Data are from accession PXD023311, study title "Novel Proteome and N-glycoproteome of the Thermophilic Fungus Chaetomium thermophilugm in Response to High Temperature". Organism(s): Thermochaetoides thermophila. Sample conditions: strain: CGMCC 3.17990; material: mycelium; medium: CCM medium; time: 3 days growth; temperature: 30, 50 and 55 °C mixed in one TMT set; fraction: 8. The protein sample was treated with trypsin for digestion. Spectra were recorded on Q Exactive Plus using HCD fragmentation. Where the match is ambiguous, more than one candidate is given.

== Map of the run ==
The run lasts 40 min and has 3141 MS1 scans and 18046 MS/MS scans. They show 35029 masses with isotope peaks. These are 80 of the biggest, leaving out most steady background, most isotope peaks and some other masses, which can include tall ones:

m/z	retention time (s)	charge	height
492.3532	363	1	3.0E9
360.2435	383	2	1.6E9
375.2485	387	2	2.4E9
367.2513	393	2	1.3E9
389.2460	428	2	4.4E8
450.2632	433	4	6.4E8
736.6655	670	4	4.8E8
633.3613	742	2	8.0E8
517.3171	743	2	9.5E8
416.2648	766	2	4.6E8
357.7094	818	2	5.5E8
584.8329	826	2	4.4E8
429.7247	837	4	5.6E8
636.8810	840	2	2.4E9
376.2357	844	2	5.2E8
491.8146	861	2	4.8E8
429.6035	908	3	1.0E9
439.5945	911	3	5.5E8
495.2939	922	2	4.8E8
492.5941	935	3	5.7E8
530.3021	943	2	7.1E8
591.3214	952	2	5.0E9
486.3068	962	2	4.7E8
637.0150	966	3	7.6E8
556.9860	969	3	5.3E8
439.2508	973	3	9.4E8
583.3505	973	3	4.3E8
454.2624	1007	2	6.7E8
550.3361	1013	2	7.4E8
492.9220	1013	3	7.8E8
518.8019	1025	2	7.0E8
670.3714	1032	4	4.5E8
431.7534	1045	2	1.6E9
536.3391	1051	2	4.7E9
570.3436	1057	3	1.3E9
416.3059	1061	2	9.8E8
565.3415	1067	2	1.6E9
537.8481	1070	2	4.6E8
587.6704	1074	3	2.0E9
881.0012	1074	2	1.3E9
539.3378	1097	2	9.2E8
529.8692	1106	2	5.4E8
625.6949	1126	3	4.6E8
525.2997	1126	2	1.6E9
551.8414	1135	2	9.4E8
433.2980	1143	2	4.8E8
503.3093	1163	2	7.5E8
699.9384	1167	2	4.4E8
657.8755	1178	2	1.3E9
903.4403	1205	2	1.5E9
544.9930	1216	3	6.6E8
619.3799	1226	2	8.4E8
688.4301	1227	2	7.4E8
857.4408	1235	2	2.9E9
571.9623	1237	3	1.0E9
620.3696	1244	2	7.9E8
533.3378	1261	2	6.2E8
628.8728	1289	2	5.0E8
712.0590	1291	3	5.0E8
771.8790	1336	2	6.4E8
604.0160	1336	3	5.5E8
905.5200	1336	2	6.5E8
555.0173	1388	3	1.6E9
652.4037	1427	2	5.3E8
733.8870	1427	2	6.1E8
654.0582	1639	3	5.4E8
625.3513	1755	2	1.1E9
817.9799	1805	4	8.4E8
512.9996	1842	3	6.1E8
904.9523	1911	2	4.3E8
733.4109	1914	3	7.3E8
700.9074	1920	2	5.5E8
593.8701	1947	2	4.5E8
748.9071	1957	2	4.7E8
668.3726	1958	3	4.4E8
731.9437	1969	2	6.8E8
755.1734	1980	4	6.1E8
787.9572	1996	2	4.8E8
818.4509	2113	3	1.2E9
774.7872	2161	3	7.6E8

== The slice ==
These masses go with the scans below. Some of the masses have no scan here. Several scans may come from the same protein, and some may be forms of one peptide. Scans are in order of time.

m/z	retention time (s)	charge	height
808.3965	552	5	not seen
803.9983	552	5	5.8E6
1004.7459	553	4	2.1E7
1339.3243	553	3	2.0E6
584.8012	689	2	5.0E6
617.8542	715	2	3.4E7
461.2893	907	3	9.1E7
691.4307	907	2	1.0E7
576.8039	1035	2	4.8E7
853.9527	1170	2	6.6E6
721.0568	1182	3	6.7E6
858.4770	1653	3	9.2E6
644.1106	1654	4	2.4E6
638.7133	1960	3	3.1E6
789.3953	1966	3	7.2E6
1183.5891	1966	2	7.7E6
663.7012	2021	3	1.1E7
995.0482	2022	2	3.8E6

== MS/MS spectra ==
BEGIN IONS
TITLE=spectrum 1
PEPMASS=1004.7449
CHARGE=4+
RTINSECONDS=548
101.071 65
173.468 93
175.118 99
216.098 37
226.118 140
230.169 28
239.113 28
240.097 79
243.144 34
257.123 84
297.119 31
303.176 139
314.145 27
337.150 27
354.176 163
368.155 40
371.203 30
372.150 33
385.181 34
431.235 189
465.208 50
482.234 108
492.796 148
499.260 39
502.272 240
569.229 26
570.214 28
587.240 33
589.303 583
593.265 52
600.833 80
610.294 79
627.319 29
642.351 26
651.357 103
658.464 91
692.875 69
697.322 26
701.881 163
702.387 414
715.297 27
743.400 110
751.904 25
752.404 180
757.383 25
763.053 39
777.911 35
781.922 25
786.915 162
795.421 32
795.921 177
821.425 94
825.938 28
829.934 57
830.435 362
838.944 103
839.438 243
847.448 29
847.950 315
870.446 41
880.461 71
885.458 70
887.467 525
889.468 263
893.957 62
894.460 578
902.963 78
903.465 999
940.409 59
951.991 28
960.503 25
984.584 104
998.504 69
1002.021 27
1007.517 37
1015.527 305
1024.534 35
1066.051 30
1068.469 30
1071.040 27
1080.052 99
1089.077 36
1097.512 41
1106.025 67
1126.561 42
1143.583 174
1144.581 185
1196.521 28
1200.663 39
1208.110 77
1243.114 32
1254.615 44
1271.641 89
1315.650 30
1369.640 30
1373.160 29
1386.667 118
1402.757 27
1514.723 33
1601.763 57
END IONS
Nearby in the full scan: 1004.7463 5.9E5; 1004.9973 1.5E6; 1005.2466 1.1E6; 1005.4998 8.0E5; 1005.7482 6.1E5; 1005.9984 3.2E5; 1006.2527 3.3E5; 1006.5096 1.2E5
Peak labels:
y1 +R 175.12
y2 +Q 303.18
y3 +Q 431.24
y4 +A 502.27
y5 +S 589.30
y6 +L 702.39
y8 +GQ 887.47
y9 +Q 1015.53
y10 +Q 1143.58
y11 +Q 1271.64
y12 +D 1386.67
y13 +Q 1514.72
y14 +S 1601.76
y19++ 1106.03
b2 +[+229.1629]-AK[+229.1629] 658.46
b5 +PND 984.58
b5++ 492.80
b7 +SE 1200.66
b7++ 600.83
b8++ +T 651.36
b9 +T 1402.76
b9++ 701.88
b10++ +T 752.40
b11++ +S 795.92
b12++ +S 839.44
b13++ +Q 903.47
b14++ +P 951.99
b16++ +QQ 1080.05
b18++ +QQ 1208.11
b20++ +SQ 1315.65
b21++ +D 1373.16
y8-NH3 870.45
y9-NH3 998.50
y9-H2O++ 499.26
y10-NH3 1126.56
y11-NH3 1254.62
y11-H2O++ 627.32
y12-NH3 1369.64
y19-NH3++ 1097.51
b8-H2O++ 642.35
b9-H2O++ 692.88
b10-H2O++ 743.40
b11-H2O++ 786.92
b13-H2O++ 894.46
b15-NH3++ 1007.52
b16-H2O++ 1071.04
b19-NH3++ 1243.11
int SQ 216.10
int QP 226.12
int QQ 257.12
int QQG 314.15
int QPQ 354.18
int QDQ 372.15
int QQQ 385.18
int QPQQ 482.23
int PQQQQ 610.29
int PQQQQS 697.32
imm Q 101.07
whole tag 230.17
y10 M+1 1144.58
Shortlist: {"[+229.1629]-AK[+229.1629]PNDSETTTSSQPQQQQSQDQQQGQLSAQQR": "99%"}

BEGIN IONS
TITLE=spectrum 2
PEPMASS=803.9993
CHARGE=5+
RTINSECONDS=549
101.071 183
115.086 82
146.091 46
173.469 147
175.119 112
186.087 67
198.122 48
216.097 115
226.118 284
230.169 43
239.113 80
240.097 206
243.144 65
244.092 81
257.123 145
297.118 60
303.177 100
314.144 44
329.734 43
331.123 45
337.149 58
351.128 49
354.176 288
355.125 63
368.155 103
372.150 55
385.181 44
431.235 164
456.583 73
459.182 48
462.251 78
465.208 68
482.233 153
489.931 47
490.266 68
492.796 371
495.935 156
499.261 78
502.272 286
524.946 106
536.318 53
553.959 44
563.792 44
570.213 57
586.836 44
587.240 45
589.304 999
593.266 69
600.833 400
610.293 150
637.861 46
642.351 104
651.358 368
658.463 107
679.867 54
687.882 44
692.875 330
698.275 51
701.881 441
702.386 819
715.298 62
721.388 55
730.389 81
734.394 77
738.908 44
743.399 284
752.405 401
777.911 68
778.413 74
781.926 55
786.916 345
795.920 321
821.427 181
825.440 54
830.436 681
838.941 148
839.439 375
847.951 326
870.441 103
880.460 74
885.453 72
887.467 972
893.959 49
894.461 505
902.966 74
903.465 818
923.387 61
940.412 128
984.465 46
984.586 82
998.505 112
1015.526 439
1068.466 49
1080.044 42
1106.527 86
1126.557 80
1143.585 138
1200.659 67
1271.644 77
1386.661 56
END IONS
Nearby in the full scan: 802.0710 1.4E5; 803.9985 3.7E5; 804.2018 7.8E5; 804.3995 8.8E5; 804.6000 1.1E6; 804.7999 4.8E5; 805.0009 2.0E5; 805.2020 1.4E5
Same neutral mass as scan 1, in a different charge state and at about the same time. Recurring here: that scan's y4, y5, y6, y8, y9, y10, y11 and y12.
Peak labels:
y1 +R 175.12
y2 +Q 303.18
y3 +Q 431.24
y4 +A 502.27
y5 +S 589.30
y6 +L 702.39
y8 +GQ 887.47
y9 +Q 1015.53
y10 +Q 1143.59
y11 +Q 1271.64
y12 +D 1386.66
b2 +[+229.1629]-AK[+229.1629] 658.46
b2++ 329.73
b5 +PND 984.59
b5++ 492.80
b6++ +S 536.32
b7 +E 1200.66
b7++ 600.83
b8++ +T 651.36
b9++ +T 701.88
b10++ +T 752.41
b11++ +S 795.92
b12++ +S 839.44
b13++ +Q 903.47
b16++ +PQQ 1080.04
y8-NH3 870.44
y9-NH3 998.51
y9-H2O++ 499.26
y10-NH3 1126.56
y17-H2O++ 984.47
b8-H2O++ 642.35
b9-H2O++ 692.88
b10-H2O++ 743.40
b11-H2O++ 786.92
b13-H2O++ 894.46
int QG 186.09
int QP-CO 198.12
int SQ 216.10
int QP 226.12
int QD 244.09
int QQ 257.12
int QQG 314.14
int SQD 331.12
int QPQ 354.18
int QDQ 372.15
int QQQ 385.18
int QSQD 459.18
int QPQQ 482.23
int PQQQQ 610.29
imm Q 101.07
whole tag 230.17
Shortlist: {"[+229.1629]-AK[+229.1629]PNDSETTTSSQPQQQQSQDQQQGQLSAQQR": "99%"}

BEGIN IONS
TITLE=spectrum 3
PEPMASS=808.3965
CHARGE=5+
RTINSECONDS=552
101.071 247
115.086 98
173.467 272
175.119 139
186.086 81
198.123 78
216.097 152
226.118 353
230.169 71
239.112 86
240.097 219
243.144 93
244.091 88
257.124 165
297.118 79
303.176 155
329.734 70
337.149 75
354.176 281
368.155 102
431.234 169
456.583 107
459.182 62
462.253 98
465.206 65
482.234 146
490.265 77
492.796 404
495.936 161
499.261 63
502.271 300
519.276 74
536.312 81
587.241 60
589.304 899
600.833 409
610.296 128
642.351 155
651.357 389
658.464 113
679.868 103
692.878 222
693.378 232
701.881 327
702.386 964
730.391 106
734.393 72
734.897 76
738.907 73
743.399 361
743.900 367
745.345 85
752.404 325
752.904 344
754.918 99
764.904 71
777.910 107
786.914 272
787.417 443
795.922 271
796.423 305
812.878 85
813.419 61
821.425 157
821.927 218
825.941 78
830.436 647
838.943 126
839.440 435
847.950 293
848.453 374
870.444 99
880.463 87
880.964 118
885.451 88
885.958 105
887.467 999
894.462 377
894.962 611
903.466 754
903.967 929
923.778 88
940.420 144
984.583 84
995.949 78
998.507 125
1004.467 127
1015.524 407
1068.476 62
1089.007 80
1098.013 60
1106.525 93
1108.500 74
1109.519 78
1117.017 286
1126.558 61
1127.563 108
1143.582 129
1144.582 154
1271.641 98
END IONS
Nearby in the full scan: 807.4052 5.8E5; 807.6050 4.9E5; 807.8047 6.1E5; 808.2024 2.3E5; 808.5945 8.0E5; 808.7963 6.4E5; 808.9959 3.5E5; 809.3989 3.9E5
Compared with scan 2, the neutral mass is about 21.99 Da heavier. Recurring here: scan 2's y3, y4, y5, y6, y8, y9, y10 and y11.
Peak labels:
y1 +R 175.12
y2 +Q 303.18
y3 +Q 431.23
y4 +A 502.27
y5 +S 589.30
y6 +L 702.39
y8 +GQ 887.47
y9 +Q 1015.52
y10 +Q 1143.58
y11 +Q 1271.64
y17++ 1004.47
y19++ +PQ 1117.02
b2 +[+229.1629]-AK[+229.1629] 658.46
b2++ 329.73
b5 +PND 984.58
b5++ 492.80
b6++ +S 536.31
b7++ +E 600.83
b8++ +T 651.36
b9++ +T 701.88
b10++ +T 752.40
b11++ +S 795.92
b12++ +S 839.44
b13++ +Q 903.47
y7-NH3 813.42
y8-NH3 870.44
y9-NH3 998.51
y9-H2O++ 499.26
y10-NH3 1126.56
y17-NH3++ 995.95
y19-NH3++ 1108.50
b8-H2O++ 642.35
b9-H2O++ 692.88
b10-H2O++ 743.40
b11-H2O++ 786.91
b13-H2O++ 894.46
int QG 186.09
int QP-CO 198.12
int SQ 216.10
int QP 226.12
int QQ 257.12
int QPQ 354.18
int QPQQ 482.23
int PQQQQ 610.30
imm Q 101.07
whole tag 230.17
b9-H2O++ M+1 693.38
b10-H2O++ M+1 743.90
b10++ M+1 752.90
b11-H2O++ M+1 787.42
b11++ M+1 796.42
b13-H2O++ M+1 894.96
b13++ M+1 903.97
y10 M+1 1144.58
Shortlist: {"[+229.1629]-AK[+229.1629]PNDSETTTSSQPQQQQSQDQQQGQLSAQQR + a sodium ion in place of a proton (+21.982 Da) (site open)": "90%"}

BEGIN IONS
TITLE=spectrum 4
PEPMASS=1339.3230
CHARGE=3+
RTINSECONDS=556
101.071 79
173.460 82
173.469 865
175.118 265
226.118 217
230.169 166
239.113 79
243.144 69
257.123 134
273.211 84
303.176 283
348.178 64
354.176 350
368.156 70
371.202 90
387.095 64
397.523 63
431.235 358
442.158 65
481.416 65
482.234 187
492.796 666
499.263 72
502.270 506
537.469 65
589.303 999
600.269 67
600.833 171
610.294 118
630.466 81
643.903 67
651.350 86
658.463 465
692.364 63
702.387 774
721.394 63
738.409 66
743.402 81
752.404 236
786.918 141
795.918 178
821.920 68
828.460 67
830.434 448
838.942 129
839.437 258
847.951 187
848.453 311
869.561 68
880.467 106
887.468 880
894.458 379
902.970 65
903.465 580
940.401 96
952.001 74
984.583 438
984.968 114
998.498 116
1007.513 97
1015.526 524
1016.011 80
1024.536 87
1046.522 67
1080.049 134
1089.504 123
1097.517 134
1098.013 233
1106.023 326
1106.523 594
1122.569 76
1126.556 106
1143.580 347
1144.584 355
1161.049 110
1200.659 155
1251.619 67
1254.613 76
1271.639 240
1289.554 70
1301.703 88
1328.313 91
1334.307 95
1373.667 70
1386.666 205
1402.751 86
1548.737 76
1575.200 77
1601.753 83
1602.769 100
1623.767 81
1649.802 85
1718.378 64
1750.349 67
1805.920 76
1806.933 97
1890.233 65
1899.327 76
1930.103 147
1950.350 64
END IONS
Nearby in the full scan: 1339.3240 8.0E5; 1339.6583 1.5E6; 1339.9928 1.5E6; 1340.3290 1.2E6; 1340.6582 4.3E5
Same neutral mass as scan 1, in a different charge state and at about the same time. The peaks in common include that scan's y6, y8, y9, y10, y11, y12, y14 and y19++.
Peak labels:
y1 +R 175.12
y2 +Q 303.18
y3 +Q 431.24
y4 +A 502.27
y5 +S 589.30
y6 +L 702.39
y8 +GQ 887.47
y9 +Q 1015.53
y10 +Q 1143.58
y11 +Q 1271.64
y12 +D 1386.67
y14 +SQ 1601.75
y19++ 1106.02
b2 +[+229.1629]-AK[+229.1629] 658.46
b4 +PN 869.56
b5 +D 984.58
b5++ 492.80
b7 +SE 1200.66
b7++ 600.83
b8 +T 1301.70
b8++ 651.35
b9 +T 1402.75
b10++ +T 752.40
b11++ +S 795.92
b12++ +S 839.44
b13 +Q 1805.92
b13++ 903.47
b15++ +PQ 1016.01
b16++ +Q 1080.05
b19++ +QQS 1251.62
y9-NH3 998.50
y9-H2O++ 499.26
y10-NH3 1126.56
y11-NH3 1254.61
y19-NH3++ 1097.52
y20-H2O++ 1161.05
b10-H2O++ 743.40
b11-H2O++ 786.92
b13-H2O++ 894.46
b15-NH3++ 1007.51
a1 273.21
a2 630.47
int QP 226.12
int QQ 257.12
int QPQ 354.18
int QPQQ 482.23
int PQQQQ 610.29
imm Q 101.07
whole tag 230.17
y19-NH3++ M+1 1098.01
y19++ M+1 1106.52
y10 M+1 1144.58
y14 M+1 1602.77
b13 M+1 1806.93
Shortlist: {"[+229.1629]-AK[+229.1629]PNDSETTTSSQPQQQQSQDQQQGQLSAQQR": "99%"}

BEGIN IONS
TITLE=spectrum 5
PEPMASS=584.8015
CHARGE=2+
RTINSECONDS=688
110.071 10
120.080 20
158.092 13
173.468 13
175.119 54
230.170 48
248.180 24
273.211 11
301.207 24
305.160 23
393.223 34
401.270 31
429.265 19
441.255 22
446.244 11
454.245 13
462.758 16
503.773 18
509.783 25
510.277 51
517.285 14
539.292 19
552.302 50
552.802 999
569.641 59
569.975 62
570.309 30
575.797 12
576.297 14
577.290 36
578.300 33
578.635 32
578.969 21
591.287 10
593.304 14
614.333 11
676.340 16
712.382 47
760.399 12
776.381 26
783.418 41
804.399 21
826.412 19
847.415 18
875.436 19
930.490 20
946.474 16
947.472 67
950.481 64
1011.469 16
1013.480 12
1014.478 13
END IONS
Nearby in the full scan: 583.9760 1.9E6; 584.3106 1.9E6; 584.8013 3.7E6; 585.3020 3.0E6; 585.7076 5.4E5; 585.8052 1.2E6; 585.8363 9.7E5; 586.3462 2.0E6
Peak labels:
y1 +R 175.12
y3 +AF 393.22
y5 +AE 593.30
b1 +[+229.1629]-A 301.21
b2 +Q 429.27
b3 +M[+15.9949] 576.30
b5 +AE 776.38
b6 +A 847.42
y1-NH3 158.09
y2-NH3 305.16
y6-CH4SO 676.34
y7-CH4SO 804.40
b5-CH4SO 712.38
b6-CH4SO 783.42
b7-CH4SO 930.49
a1 273.21
a2 401.27
prec-CH4SO++ 552.80
prec-H2O++ 575.80
imm F 120.08
whole tag 230.17
Shortlist: {"[+229.1629]-AQM[+15.9949]AEAFR": "90%"}

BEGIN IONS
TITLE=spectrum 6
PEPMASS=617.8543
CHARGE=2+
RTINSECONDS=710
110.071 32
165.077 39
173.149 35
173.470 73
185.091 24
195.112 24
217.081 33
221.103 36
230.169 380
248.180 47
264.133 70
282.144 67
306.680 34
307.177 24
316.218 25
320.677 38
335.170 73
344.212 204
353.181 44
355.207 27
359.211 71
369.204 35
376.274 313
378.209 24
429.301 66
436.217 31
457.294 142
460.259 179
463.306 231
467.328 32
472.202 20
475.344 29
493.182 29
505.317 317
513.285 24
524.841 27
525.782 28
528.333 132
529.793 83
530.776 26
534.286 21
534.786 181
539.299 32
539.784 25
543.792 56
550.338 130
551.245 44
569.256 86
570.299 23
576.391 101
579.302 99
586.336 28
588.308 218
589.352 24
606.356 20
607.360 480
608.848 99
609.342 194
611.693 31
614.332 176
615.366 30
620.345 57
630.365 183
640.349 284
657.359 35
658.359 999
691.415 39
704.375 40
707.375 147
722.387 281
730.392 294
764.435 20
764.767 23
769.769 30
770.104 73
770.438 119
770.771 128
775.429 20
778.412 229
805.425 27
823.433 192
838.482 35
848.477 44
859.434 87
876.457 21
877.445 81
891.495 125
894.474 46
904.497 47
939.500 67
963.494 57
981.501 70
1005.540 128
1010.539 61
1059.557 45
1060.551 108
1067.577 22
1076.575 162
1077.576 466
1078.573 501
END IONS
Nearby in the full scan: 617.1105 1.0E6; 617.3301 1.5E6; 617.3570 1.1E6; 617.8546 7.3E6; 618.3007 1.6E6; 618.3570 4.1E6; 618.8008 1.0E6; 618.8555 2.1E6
Peak labels:
y1 +K[+229.1629] 376.27
y2 +E 505.32
y3 +D 620.35
y4 +S 707.38
y5 +A 778.41
y6 +L 891.50
b1 +[+229.1629]-N 344.21
b2 +L 457.29
b3 +A 528.33
b4 +S 615.37
b5 +D 730.39
b6 +E 859.43
a1 316.22
a2 429.30
prec-H2O++ 608.85
prec-NH3++ 609.34
whole tag 230.17
Shortlist: {"[+229.1629]-NLASDEK[+229.1629]": "99%"}

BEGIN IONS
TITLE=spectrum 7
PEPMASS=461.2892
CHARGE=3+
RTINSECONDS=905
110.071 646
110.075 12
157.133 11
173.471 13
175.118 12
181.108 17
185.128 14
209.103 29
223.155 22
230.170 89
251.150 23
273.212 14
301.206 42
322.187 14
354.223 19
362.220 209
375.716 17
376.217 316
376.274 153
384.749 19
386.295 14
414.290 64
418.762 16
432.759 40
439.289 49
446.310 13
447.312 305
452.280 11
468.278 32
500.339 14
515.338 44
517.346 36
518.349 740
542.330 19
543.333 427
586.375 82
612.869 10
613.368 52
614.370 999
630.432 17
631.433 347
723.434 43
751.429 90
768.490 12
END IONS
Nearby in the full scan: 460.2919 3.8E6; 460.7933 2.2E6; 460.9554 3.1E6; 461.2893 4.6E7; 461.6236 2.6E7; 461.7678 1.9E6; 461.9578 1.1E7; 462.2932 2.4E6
Peak labels:
y1 +K[+229.1629] 376.27
y2 +A 447.31
y3 +A 518.35
y4 +L 631.43
y5 +H 768.49
y5++ 384.75
b1 +[+229.1629]-A 301.21
b2 +L 414.29
b3 +E 543.33
b4 +A 614.37
b5 +H 751.43
b5++ 376.22
b6++ +L 432.76
b7++ +A 468.28
y3-H2O 500.34
a1 273.21
a2 386.30
a3 515.34
a4 586.38
a5 723.43
int LA-CO 157.13
int AH-CO 181.11
int LA 185.13
int AH 209.10
int HL-CO 223.16
int HL 251.15
int AHL 322.19
imm H 110.07
whole tag 230.17
Shortlist: {"[+229.1629]-ALEAHLAAK[+229.1629]": "99%"}

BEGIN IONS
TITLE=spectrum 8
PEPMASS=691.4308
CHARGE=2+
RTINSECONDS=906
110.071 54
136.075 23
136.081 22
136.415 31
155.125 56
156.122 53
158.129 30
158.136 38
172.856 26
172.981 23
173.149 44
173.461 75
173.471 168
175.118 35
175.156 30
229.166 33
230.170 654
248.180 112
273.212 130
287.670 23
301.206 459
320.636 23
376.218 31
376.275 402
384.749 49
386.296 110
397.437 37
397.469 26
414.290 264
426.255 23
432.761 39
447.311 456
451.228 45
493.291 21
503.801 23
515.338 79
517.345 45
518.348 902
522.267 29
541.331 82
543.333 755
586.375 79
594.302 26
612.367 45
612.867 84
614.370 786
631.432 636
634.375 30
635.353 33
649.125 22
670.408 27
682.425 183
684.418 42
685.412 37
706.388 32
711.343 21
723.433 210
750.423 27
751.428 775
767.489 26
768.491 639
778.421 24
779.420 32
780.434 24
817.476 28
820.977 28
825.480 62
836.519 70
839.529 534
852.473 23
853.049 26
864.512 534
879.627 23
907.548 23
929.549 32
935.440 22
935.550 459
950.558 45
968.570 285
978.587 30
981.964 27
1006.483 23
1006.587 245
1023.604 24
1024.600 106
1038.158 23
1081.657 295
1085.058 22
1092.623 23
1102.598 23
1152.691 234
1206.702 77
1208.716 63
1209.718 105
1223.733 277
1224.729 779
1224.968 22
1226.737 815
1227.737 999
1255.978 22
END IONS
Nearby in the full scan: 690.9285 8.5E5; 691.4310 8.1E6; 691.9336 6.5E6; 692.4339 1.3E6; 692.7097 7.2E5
Same neutral mass as scan 7, in a different charge state and at about the same time. Recurring here: scan 7's b5++, b6++, y1, y2, y3, y4, y5 and y5++.
Peak labels:
y1 +K[+229.1629] 376.28
y2 +A 447.31
y3 +A 518.35
y4 +L 631.43
y5 +H 768.49
y5++ 384.75
y6 +A 839.53
y7 +E 968.57
y8 +L 1081.66
y8++ 541.33
b1 +[+229.1629]-A 301.21
b2 +L 414.29
b3 +E 543.33
b4 +A 614.37
b5 +H 751.43
b5++ 376.22
b6 +L 864.51
b6++ 432.76
b7 +A 935.55
b8 +A 1006.59
b8++ 503.80
y7-H2O 950.56
a1 273.21
a2 386.30
a3 515.34
a4 586.38
a5 723.43
a6 836.52
a7 907.55
a8 978.59
prec-H2O++ 682.43
int LEAH 451.23
imm H 110.07
whole tag 230.17
Shortlist: {"[+229.1629]-ALEAHLAAK[+229.1629]": "99%"}

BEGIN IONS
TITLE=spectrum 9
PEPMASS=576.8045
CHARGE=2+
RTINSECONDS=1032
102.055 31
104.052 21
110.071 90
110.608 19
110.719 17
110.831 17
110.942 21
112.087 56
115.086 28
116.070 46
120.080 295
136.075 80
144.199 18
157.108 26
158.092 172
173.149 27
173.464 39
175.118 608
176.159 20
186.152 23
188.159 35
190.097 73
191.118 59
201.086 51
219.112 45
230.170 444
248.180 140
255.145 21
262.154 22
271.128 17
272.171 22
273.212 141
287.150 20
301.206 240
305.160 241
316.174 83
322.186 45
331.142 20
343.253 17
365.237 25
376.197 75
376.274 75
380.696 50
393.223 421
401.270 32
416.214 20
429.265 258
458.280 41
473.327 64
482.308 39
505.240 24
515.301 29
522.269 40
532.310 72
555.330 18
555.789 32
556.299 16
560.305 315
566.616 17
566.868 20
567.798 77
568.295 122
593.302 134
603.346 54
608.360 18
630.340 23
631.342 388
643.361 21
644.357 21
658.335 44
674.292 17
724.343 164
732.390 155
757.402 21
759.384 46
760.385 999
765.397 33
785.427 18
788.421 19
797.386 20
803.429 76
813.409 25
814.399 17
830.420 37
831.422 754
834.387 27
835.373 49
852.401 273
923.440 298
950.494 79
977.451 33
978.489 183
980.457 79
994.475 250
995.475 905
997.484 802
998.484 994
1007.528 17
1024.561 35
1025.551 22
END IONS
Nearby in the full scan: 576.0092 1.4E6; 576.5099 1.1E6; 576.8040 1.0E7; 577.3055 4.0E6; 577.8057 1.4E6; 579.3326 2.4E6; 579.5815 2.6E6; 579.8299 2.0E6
Relative to scan 5, the neutral mass is about 15.99 Da lighter. Shared peaks include scan 5's b1, b2, y1, y3 and y5. Shifted by that mass: scan 5's b3 to 560.31, b5 to 760.39, b6 to 831.42.
Peak labels:
y1 +R 175.12
y2 +F 322.19
y3 +A 393.22
y4 +E 522.27
y5 +A 593.30
y6 +M 724.34
y7 +Q 852.40
b1 +[+229.1629]-A 301.21
b2 +Q 429.27
b3 +M 560.31
b4 +A 631.34
b5 +E 760.39
b6 +A 831.42
b7 +F 978.49
y1-H2O 157.11
y1-NH3 158.09
y2-NH3 305.16
y3-NH3 376.20
y4-NH3 505.24
y7-H2O 834.39
y7-NH3 835.37
b6-H2O 813.41
b6-NH3 814.40
a1 273.21
a2 401.27
a3 532.31
a4 603.35
a5 732.39
a6 803.43
a7 950.49
prec-H2O++ 567.80
prec-NH3++ 568.30
int AF-CO 191.12
int AE 201.09
int AF 219.11
int QMA 331.14
imm E 102.06
imm M 104.05
imm R-NH3 112.09
imm F 120.08
whole tag 230.17
Shortlist: {"[+229.1629]-AQMAEAFR": "99%"}

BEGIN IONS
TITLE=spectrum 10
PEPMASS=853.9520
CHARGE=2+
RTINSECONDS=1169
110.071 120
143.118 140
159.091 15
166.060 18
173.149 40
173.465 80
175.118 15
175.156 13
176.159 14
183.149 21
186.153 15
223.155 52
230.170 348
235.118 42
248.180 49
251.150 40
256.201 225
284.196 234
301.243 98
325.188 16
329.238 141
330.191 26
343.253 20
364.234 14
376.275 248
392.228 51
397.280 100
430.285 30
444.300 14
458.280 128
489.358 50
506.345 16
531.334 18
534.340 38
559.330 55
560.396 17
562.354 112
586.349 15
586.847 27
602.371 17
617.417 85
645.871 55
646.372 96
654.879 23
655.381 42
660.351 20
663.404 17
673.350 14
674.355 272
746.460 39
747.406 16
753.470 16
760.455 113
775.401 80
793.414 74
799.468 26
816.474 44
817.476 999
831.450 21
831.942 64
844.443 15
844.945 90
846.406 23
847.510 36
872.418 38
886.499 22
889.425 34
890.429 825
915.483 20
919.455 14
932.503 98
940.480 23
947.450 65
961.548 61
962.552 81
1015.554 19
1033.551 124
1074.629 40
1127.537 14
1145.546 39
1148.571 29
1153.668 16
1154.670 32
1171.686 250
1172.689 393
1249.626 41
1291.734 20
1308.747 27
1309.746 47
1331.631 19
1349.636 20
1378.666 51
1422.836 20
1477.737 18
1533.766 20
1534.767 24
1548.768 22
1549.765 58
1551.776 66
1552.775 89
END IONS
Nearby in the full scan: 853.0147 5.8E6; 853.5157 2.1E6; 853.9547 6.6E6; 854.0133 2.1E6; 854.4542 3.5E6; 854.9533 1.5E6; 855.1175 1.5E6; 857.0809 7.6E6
Peak labels: none
Shortlist: not identified

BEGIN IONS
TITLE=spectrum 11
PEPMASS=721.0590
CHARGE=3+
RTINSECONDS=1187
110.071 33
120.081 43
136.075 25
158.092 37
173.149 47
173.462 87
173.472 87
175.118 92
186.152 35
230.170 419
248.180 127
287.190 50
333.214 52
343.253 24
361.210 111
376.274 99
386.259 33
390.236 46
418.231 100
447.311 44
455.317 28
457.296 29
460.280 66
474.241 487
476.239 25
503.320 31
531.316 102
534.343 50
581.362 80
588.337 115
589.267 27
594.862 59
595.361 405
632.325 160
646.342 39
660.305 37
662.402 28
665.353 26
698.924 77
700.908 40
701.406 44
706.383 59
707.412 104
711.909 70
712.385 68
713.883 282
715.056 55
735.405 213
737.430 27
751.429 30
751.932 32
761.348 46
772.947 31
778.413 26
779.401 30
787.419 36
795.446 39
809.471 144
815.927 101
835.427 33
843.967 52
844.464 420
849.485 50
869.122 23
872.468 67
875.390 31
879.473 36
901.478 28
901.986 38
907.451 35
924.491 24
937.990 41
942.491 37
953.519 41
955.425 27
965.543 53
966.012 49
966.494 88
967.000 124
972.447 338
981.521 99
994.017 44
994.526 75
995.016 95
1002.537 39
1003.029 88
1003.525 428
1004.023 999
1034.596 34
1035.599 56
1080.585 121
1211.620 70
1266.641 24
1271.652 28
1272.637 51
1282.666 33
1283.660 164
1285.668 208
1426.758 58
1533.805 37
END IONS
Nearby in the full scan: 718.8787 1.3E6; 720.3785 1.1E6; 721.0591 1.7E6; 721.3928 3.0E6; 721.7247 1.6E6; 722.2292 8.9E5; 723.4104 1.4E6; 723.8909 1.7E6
Peak labels:
y1 +R 175.12
y5 474.24
y6 +D 589.27
y7 +A 660.31
y8 +T 761.35
y9 +N 875.39
y10 +P 972.45
y11++ +K[+229.1629] 665.35
y12 +P 1426.76
y12++ 713.88
y13++ +F 787.42
y14++ +G 815.93
y15++ +I 872.47
y16++ +M 937.99
b1 +[+229.1629]-G 287.19
b2 +M 418.23
b3 +I 531.32
b4 +G 588.34
b5 +F 735.41
b7++ +PK[+229.1629] 595.36
b9++ +PN 700.91
b10++ +T 751.43
b12++ +AD 844.46
b14++ +GG 901.48
b16++ +QG 994.02
y1-NH3 158.09
y10-NH3 955.43
y13-H2O++ 778.41
a2 390.24
a3 503.32
a5 707.41
prec-H2O+++ 715.06
imm F 120.08
whole tag 230.17
b9++ M+1 701.41
b10++ M+1 751.93
b14++ M+1 901.99
b16++ M+1 994.53
Shortlist: {"[+229.1629]-GMIGFPK[+229.1629]PNTADGGQGR": "99%"}

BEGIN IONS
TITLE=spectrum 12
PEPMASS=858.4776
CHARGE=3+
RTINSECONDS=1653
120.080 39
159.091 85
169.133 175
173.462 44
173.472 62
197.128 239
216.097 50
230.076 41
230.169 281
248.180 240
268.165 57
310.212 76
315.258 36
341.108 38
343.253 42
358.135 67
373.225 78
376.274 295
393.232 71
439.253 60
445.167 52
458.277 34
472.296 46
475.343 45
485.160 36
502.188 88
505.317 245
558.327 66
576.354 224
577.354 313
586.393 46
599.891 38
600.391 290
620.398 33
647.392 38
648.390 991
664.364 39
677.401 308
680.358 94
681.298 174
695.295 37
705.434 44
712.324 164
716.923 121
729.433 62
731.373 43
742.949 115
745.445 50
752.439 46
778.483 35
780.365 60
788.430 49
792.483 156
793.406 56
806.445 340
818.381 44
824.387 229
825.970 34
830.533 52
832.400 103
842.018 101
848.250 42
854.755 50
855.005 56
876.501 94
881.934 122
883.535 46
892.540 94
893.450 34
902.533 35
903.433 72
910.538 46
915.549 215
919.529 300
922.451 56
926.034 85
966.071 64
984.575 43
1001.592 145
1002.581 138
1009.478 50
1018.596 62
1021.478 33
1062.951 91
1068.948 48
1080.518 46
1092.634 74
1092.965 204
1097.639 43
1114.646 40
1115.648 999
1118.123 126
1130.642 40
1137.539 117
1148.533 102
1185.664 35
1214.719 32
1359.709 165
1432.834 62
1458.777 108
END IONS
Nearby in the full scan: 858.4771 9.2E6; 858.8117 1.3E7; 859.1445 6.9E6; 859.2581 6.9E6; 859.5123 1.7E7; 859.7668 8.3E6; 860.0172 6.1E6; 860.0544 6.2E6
Peak labels:
y1 +K[+229.1629] 376.27
y2 +E 505.32
y3 +A 576.35
y4 +T 677.40
y5 +E 806.45
y6 +I 919.53
y7 +V 1018.60
y8 +P 1115.65
y8++ 558.33
y9 +V 1214.72
b1 +[+229.1629]-Y 393.23
b3 +IA 577.35
b4 +A 648.39
b5 +P 745.45
b7 +LG 915.55
b8 +S 1002.58
b9 +Q 1130.64
b11 +ND 1359.71
b12 +V 1458.78
y5-H2O 788.43
y8-H2O 1097.64
b8-H2O 984.58
a4 620.40
int VP-CO 169.13
int VP 197.13
int SQ 216.10
int ND 230.08
int PLG 268.17
int PVI 310.21
int QND 358.14
int PVIE 439.25
int SQND 445.17
whole tag 230.17
Shortlist: {"[+229.1629]-YIAAPLGSQNDVPVIETAEK[+229.1629]": "99%"}

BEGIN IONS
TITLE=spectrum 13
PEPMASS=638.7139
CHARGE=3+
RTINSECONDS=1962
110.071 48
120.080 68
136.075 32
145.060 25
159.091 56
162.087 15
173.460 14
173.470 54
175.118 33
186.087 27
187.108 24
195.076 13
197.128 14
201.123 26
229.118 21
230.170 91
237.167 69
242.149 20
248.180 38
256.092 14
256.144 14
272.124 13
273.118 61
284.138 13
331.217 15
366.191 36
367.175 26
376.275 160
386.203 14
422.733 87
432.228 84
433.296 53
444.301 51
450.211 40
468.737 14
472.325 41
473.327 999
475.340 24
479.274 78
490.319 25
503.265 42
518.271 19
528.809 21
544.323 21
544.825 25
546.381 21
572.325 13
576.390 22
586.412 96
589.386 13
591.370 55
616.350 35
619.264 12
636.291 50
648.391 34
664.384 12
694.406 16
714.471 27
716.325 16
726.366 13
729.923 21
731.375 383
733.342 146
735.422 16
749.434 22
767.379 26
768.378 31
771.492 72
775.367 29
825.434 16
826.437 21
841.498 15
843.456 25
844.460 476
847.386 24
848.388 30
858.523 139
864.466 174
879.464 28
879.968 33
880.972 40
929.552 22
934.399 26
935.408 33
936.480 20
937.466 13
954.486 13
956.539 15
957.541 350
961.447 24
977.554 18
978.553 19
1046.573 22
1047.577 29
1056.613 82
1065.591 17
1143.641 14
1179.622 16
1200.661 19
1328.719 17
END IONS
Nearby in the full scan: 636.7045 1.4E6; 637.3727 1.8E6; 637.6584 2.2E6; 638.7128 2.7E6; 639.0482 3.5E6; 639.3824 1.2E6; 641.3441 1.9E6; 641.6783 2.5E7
Peak labels:
y1 +K[+229.1629] 376.28
y2 +P 473.33
y2++ 237.17
y3 +L 586.41
y4 +Q 714.47
y5 +G 771.49
y6 +S 858.52
b2 +[+229.1629]-SN[+0.9840] 432.23
b3 +A 503.27
b4 +I 616.35
b5 +D 731.38
b6 +L 844.46
b7 +L 957.54
b8 +V 1056.61
b9 +S 1143.64
b10 +G 1200.66
b11 +Q 1328.72
y6-NH3 841.50
a7 929.55
int SG 145.06
int GQ 186.09
int VS 187.11
int ID-CO 201.12
int ID 229.12
int QL 242.15
int SGQ 273.12
int SGQL 386.20
whole tag 230.17
Shortlist: {"[+229.1629]-SN[+0.9840]AIDLLVSGQLPK[+229.1629]": "98%"}

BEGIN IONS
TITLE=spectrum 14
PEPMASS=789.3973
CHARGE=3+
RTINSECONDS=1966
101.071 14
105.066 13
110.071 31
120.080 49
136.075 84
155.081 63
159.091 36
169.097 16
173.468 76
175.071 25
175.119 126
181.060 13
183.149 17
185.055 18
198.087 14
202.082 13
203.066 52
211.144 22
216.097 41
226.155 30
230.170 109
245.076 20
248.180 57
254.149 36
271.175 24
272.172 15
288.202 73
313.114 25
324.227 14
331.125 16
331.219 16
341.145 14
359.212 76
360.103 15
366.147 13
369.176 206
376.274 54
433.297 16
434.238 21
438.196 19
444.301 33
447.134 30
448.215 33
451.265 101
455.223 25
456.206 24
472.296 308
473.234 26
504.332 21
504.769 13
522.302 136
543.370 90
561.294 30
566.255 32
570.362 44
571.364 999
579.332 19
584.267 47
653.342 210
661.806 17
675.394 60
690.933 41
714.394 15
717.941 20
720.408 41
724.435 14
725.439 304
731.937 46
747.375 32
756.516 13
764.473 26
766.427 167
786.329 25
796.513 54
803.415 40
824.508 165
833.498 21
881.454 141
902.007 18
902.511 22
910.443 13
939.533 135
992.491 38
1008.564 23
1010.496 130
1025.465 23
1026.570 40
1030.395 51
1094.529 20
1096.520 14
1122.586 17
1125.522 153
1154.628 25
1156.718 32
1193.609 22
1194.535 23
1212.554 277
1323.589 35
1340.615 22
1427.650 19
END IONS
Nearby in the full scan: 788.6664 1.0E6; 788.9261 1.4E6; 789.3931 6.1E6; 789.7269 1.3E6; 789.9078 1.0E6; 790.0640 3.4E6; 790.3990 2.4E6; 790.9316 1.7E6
Peak labels:
y1 +R 175.12
y2 +L 288.20
y3 +Y 451.27
y4 +A 522.30
y5 +M 653.34
y6 +I 766.43
y7 +D 881.45
y8 +E 1010.50
y9 +D 1125.52
y10 +S 1212.55
y11 +Q 1340.62
y12 +S 1427.65
b1 +[+229.1629]-E 359.21
b2 +L 472.30
b3 +V 571.36
b5 +PG 725.44
b6 +V 824.51
b7 +D 939.53
b8 +S 1026.57
b9 +Q 1154.63
y2-NH3 271.18
y3-NH3 434.24
y8-H2O 992.49
y10-H2O 1194.54
y11-NH3 1323.59
y11-H2O++ 661.81
a1 331.22
a2 444.30
a3 543.37
a6 796.51
int PG 155.08
int DS-CO 175.07
int DS-H2O 185.06
int SQ-H2O 198.09
int DS 203.07
int SQ 216.10
int DE 245.08
int VPG 254.15
int DSQ-H2O 313.11
int DSQ 331.13
int DED 360.10
int MAY 366.15
int PGVD 369.18
int SDED 447.13
int PGVDS 456.21
int PGVDSQ 584.27
imm Q 101.07
imm Y 136.08
whole tag 230.17
Shortlist: {"[+229.1629]-ELVPGVDSQSDEDIMAYLR": "99%"}

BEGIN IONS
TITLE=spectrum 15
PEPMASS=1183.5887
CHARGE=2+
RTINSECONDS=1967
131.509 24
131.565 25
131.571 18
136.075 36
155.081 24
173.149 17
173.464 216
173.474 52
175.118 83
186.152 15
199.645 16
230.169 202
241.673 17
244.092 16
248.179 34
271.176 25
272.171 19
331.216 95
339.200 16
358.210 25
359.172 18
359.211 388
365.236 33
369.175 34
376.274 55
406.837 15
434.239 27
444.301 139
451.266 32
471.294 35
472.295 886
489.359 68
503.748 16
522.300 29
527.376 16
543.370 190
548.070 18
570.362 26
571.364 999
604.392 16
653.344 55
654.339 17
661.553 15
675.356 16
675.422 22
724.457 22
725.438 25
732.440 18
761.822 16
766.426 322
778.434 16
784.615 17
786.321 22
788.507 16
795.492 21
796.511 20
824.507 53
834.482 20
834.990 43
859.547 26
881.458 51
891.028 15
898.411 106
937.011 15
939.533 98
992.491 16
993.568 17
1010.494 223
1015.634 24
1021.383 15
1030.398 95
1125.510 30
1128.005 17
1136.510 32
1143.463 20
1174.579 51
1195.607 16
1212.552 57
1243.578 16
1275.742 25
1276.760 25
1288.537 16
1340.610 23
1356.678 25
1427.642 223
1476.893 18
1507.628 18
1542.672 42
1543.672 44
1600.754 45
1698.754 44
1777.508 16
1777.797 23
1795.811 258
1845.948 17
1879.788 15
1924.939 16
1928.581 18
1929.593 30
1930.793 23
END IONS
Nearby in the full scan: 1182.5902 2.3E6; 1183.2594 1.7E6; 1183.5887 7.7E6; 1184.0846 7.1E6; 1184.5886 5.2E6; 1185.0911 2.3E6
The same neutral mass as scan 14, at another charge and at about the same time. The peaks in common include that scan's y4, y5, y6, y7, y8, y10, y11 and y12.
Peak labels:
y1 +R 175.12
y3 +YL 451.27
y4 +A 522.30
y5 +M 653.34
y6 +I 766.43
y7 +D 881.46
y8 +E 1010.49
y10 +SD 1212.55
y11 +Q 1340.61
y12 +S 1427.64
y13 +D 1542.67
y15 +GV 1698.75
y16 +P 1795.81
y16++ 898.41
b1 +[+229.1629]-E 359.21
b2 +L 472.30
b3 +V 571.36
b5 +PG 725.44
b6 +V 824.51
b7 +D 939.53
b11 1356.68
b13 +ED 1600.75
y2-NH3 271.18
y3-NH3 434.24
y8-H2O 992.49
y16-H2O 1777.80
a1 331.22
a2 444.30
a3 543.37
a6 796.51
prec-H2O++ 1174.58
int PG 155.08
int PGVD 369.18
imm Y 136.08
whole tag 230.17
y13 M+1 1543.67
Shortlist: {"[+229.1629]-ELVPGVDSQSDEDIMAYLR": "99%"}

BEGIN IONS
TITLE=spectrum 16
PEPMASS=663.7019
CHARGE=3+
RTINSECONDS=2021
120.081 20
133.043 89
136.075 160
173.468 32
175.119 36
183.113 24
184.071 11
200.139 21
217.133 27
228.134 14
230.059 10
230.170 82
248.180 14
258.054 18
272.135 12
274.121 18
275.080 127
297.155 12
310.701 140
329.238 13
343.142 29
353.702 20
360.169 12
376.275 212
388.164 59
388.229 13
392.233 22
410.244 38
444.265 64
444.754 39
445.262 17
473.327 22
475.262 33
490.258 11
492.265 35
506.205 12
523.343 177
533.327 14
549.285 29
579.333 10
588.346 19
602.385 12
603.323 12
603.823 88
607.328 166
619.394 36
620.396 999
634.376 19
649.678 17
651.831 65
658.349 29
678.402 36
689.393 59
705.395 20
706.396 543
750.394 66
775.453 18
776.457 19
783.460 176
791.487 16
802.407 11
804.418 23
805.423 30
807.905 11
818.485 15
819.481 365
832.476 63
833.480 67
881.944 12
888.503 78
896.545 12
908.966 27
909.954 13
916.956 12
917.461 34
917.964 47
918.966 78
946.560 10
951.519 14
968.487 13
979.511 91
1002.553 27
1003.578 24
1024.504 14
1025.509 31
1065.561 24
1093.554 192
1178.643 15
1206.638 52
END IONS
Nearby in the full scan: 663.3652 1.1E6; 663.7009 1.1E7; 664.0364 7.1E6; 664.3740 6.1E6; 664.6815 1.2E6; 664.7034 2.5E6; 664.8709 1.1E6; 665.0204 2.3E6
Peak labels:
y1 +K[+229.1629] 376.28
y2 +F 523.34
y3 +P 620.40
y3++ 310.70
y4 +Y 783.46
y4++ 392.23
y5 +L 896.55
b1 +[+229.1629]-V 329.24
b2 +D 444.27
b3 +Y 607.33
b4 +V 706.40
b5 +I 819.48
b6 +C[+57.0215] 979.51
b7 +N 1093.55
b8 +L 1206.64
y3-H2O 602.39
a3 579.33
a4 678.40
a5 791.49
a6 951.52
a7 1065.56
a8 1178.64
int NL-CO 200.14
int NL 228.13
int IC[+57.0215] 274.12
int C[+57.0215]N 275.08
int IC[+57.0215]N 388.16
imm F 120.08
imm C(cam) 133.04
imm Y 136.08
whole tag 230.17
Shortlist: {"[+229.1629]-VDYVIC[+57.0215]NLYPFK[+229.1629]": "99%"}

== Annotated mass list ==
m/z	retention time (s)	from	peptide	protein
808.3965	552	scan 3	[+229.1629]-AK[+229.1629]PNDSETTTSSQPQQQQSQDQQQGQLSAQQR, carrying a sodium ion in place of a proton (+21.982 Da) at an undetermined site	Mitochondrial respiratory chain complexes assembly protein rca1-like protein (G0S820)
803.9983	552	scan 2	[+229.1629]-AK[+229.1629]PNDSETTTSSQPQQQQSQDQQQGQLSAQQR	Mitochondrial respiratory chain complexes assembly protein rca1-like protein (G0S820)
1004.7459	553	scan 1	[+229.1629]-AK[+229.1629]PNDSETTTSSQPQQQQSQDQQQGQLSAQQR	Mitochondrial respiratory chain complexes assembly protein rca1-like protein (G0S820)
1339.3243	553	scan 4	[+229.1629]-AK[+229.1629]PNDSETTTSSQPQQQQSQDQQQGQLSAQQR	Mitochondrial respiratory chain complexes assembly protein rca1-like protein (G0S820)
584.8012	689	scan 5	[+229.1629]-AQM[+15.9949]AEAFR	Mitochondrial respiratory chain complexes assembly protein rca1-like protein (G0S820)
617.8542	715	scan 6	[+229.1629]-NLASDEK[+229.1629]	Putative bifunctional purine biosynthesis protein (G0SCN7)
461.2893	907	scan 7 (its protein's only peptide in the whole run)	[+229.1629]-ALEAHLAAK[+229.1629]	H/ACA ribonucleoprotein complex subunit 2 (G0SEE5) (rests on one peptide)
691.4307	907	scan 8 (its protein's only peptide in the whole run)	[+229.1629]-ALEAHLAAK[+229.1629]	H/ACA ribonucleoprotein complex subunit 2 (G0SEE5) (rests on one peptide)
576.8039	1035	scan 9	[+229.1629]-AQMAEAFR	Mitochondrial respiratory chain complexes assembly protein rca1-like protein (G0S820)
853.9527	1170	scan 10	unknown	-
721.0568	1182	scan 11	[+229.1629]-GMIGFPK[+229.1629]PNTADGGQGR	Glucose-methanol-choline oxidoreductase N-terminal domain-containing protein (G0S9V1)
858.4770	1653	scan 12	[+229.1629]-YIAAPLGSQNDVPVIETAEK[+229.1629]	Putative bifunctional purine biosynthesis protein (G0SCN7)
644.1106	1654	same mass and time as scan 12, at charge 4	[+229.1629]-YIAAPLGSQNDVPVIETAEK[+229.1629]	Putative bifunctional purine biosynthesis protein (G0SCN7)
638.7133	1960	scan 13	[+229.1629]-SN[+0.9840]AIDLLVSGQLPK[+229.1629]	Putative bifunctional purine biosynthesis protein (G0SCN7)
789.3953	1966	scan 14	[+229.1629]-ELVPGVDSQSDEDIMAYLR	Glucose-methanol-choline oxidoreductase N-terminal domain-containing protein (G0S9V1)
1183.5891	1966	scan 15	[+229.1629]-ELVPGVDSQSDEDIMAYLR	Glucose-methanol-choline oxidoreductase N-terminal domain-containing protein (G0S9V1)
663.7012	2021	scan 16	[+229.1629]-VDYVIC[+57.0215]NLYPFK[+229.1629]	Putative bifunctional purine biosynthesis protein (G0SCN7)
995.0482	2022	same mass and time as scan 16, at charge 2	[+229.1629]-VDYVIC[+57.0215]NLYPFK[+229.1629]	Putative bifunctional purine biosynthesis protein (G0SCN7)

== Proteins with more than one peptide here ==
- Scans 1, 2, 3, 4, 5 and 9: 2 peptides of Mitochondrial respiratory chain complexes assembly protein rca1-like protein (CTHT_0029080, G0S820, Chaetomium thermophilum). These scans cover residues 101-108 and 170-201 of its 953 residues.
- Scans 6, 12, 13 and 16: 4 peptides of Putative bifunctional purine biosynthesis protein (CTHT_0057880, G0SCN7, Chaetomium thermophilum). These scans cover residues 80-86, 96-107, 488-501 and 559-578 of its 593 residues.
- Scans 11, 14 and 15: 2 peptides of Glucose-methanol-choline oxidoreductase N-terminal domain-containing protein (CTHT_0047270, G0S9V1, Chaetomium thermophilum). These scans cover residues 208-224 and 533-551 of its 628 residues.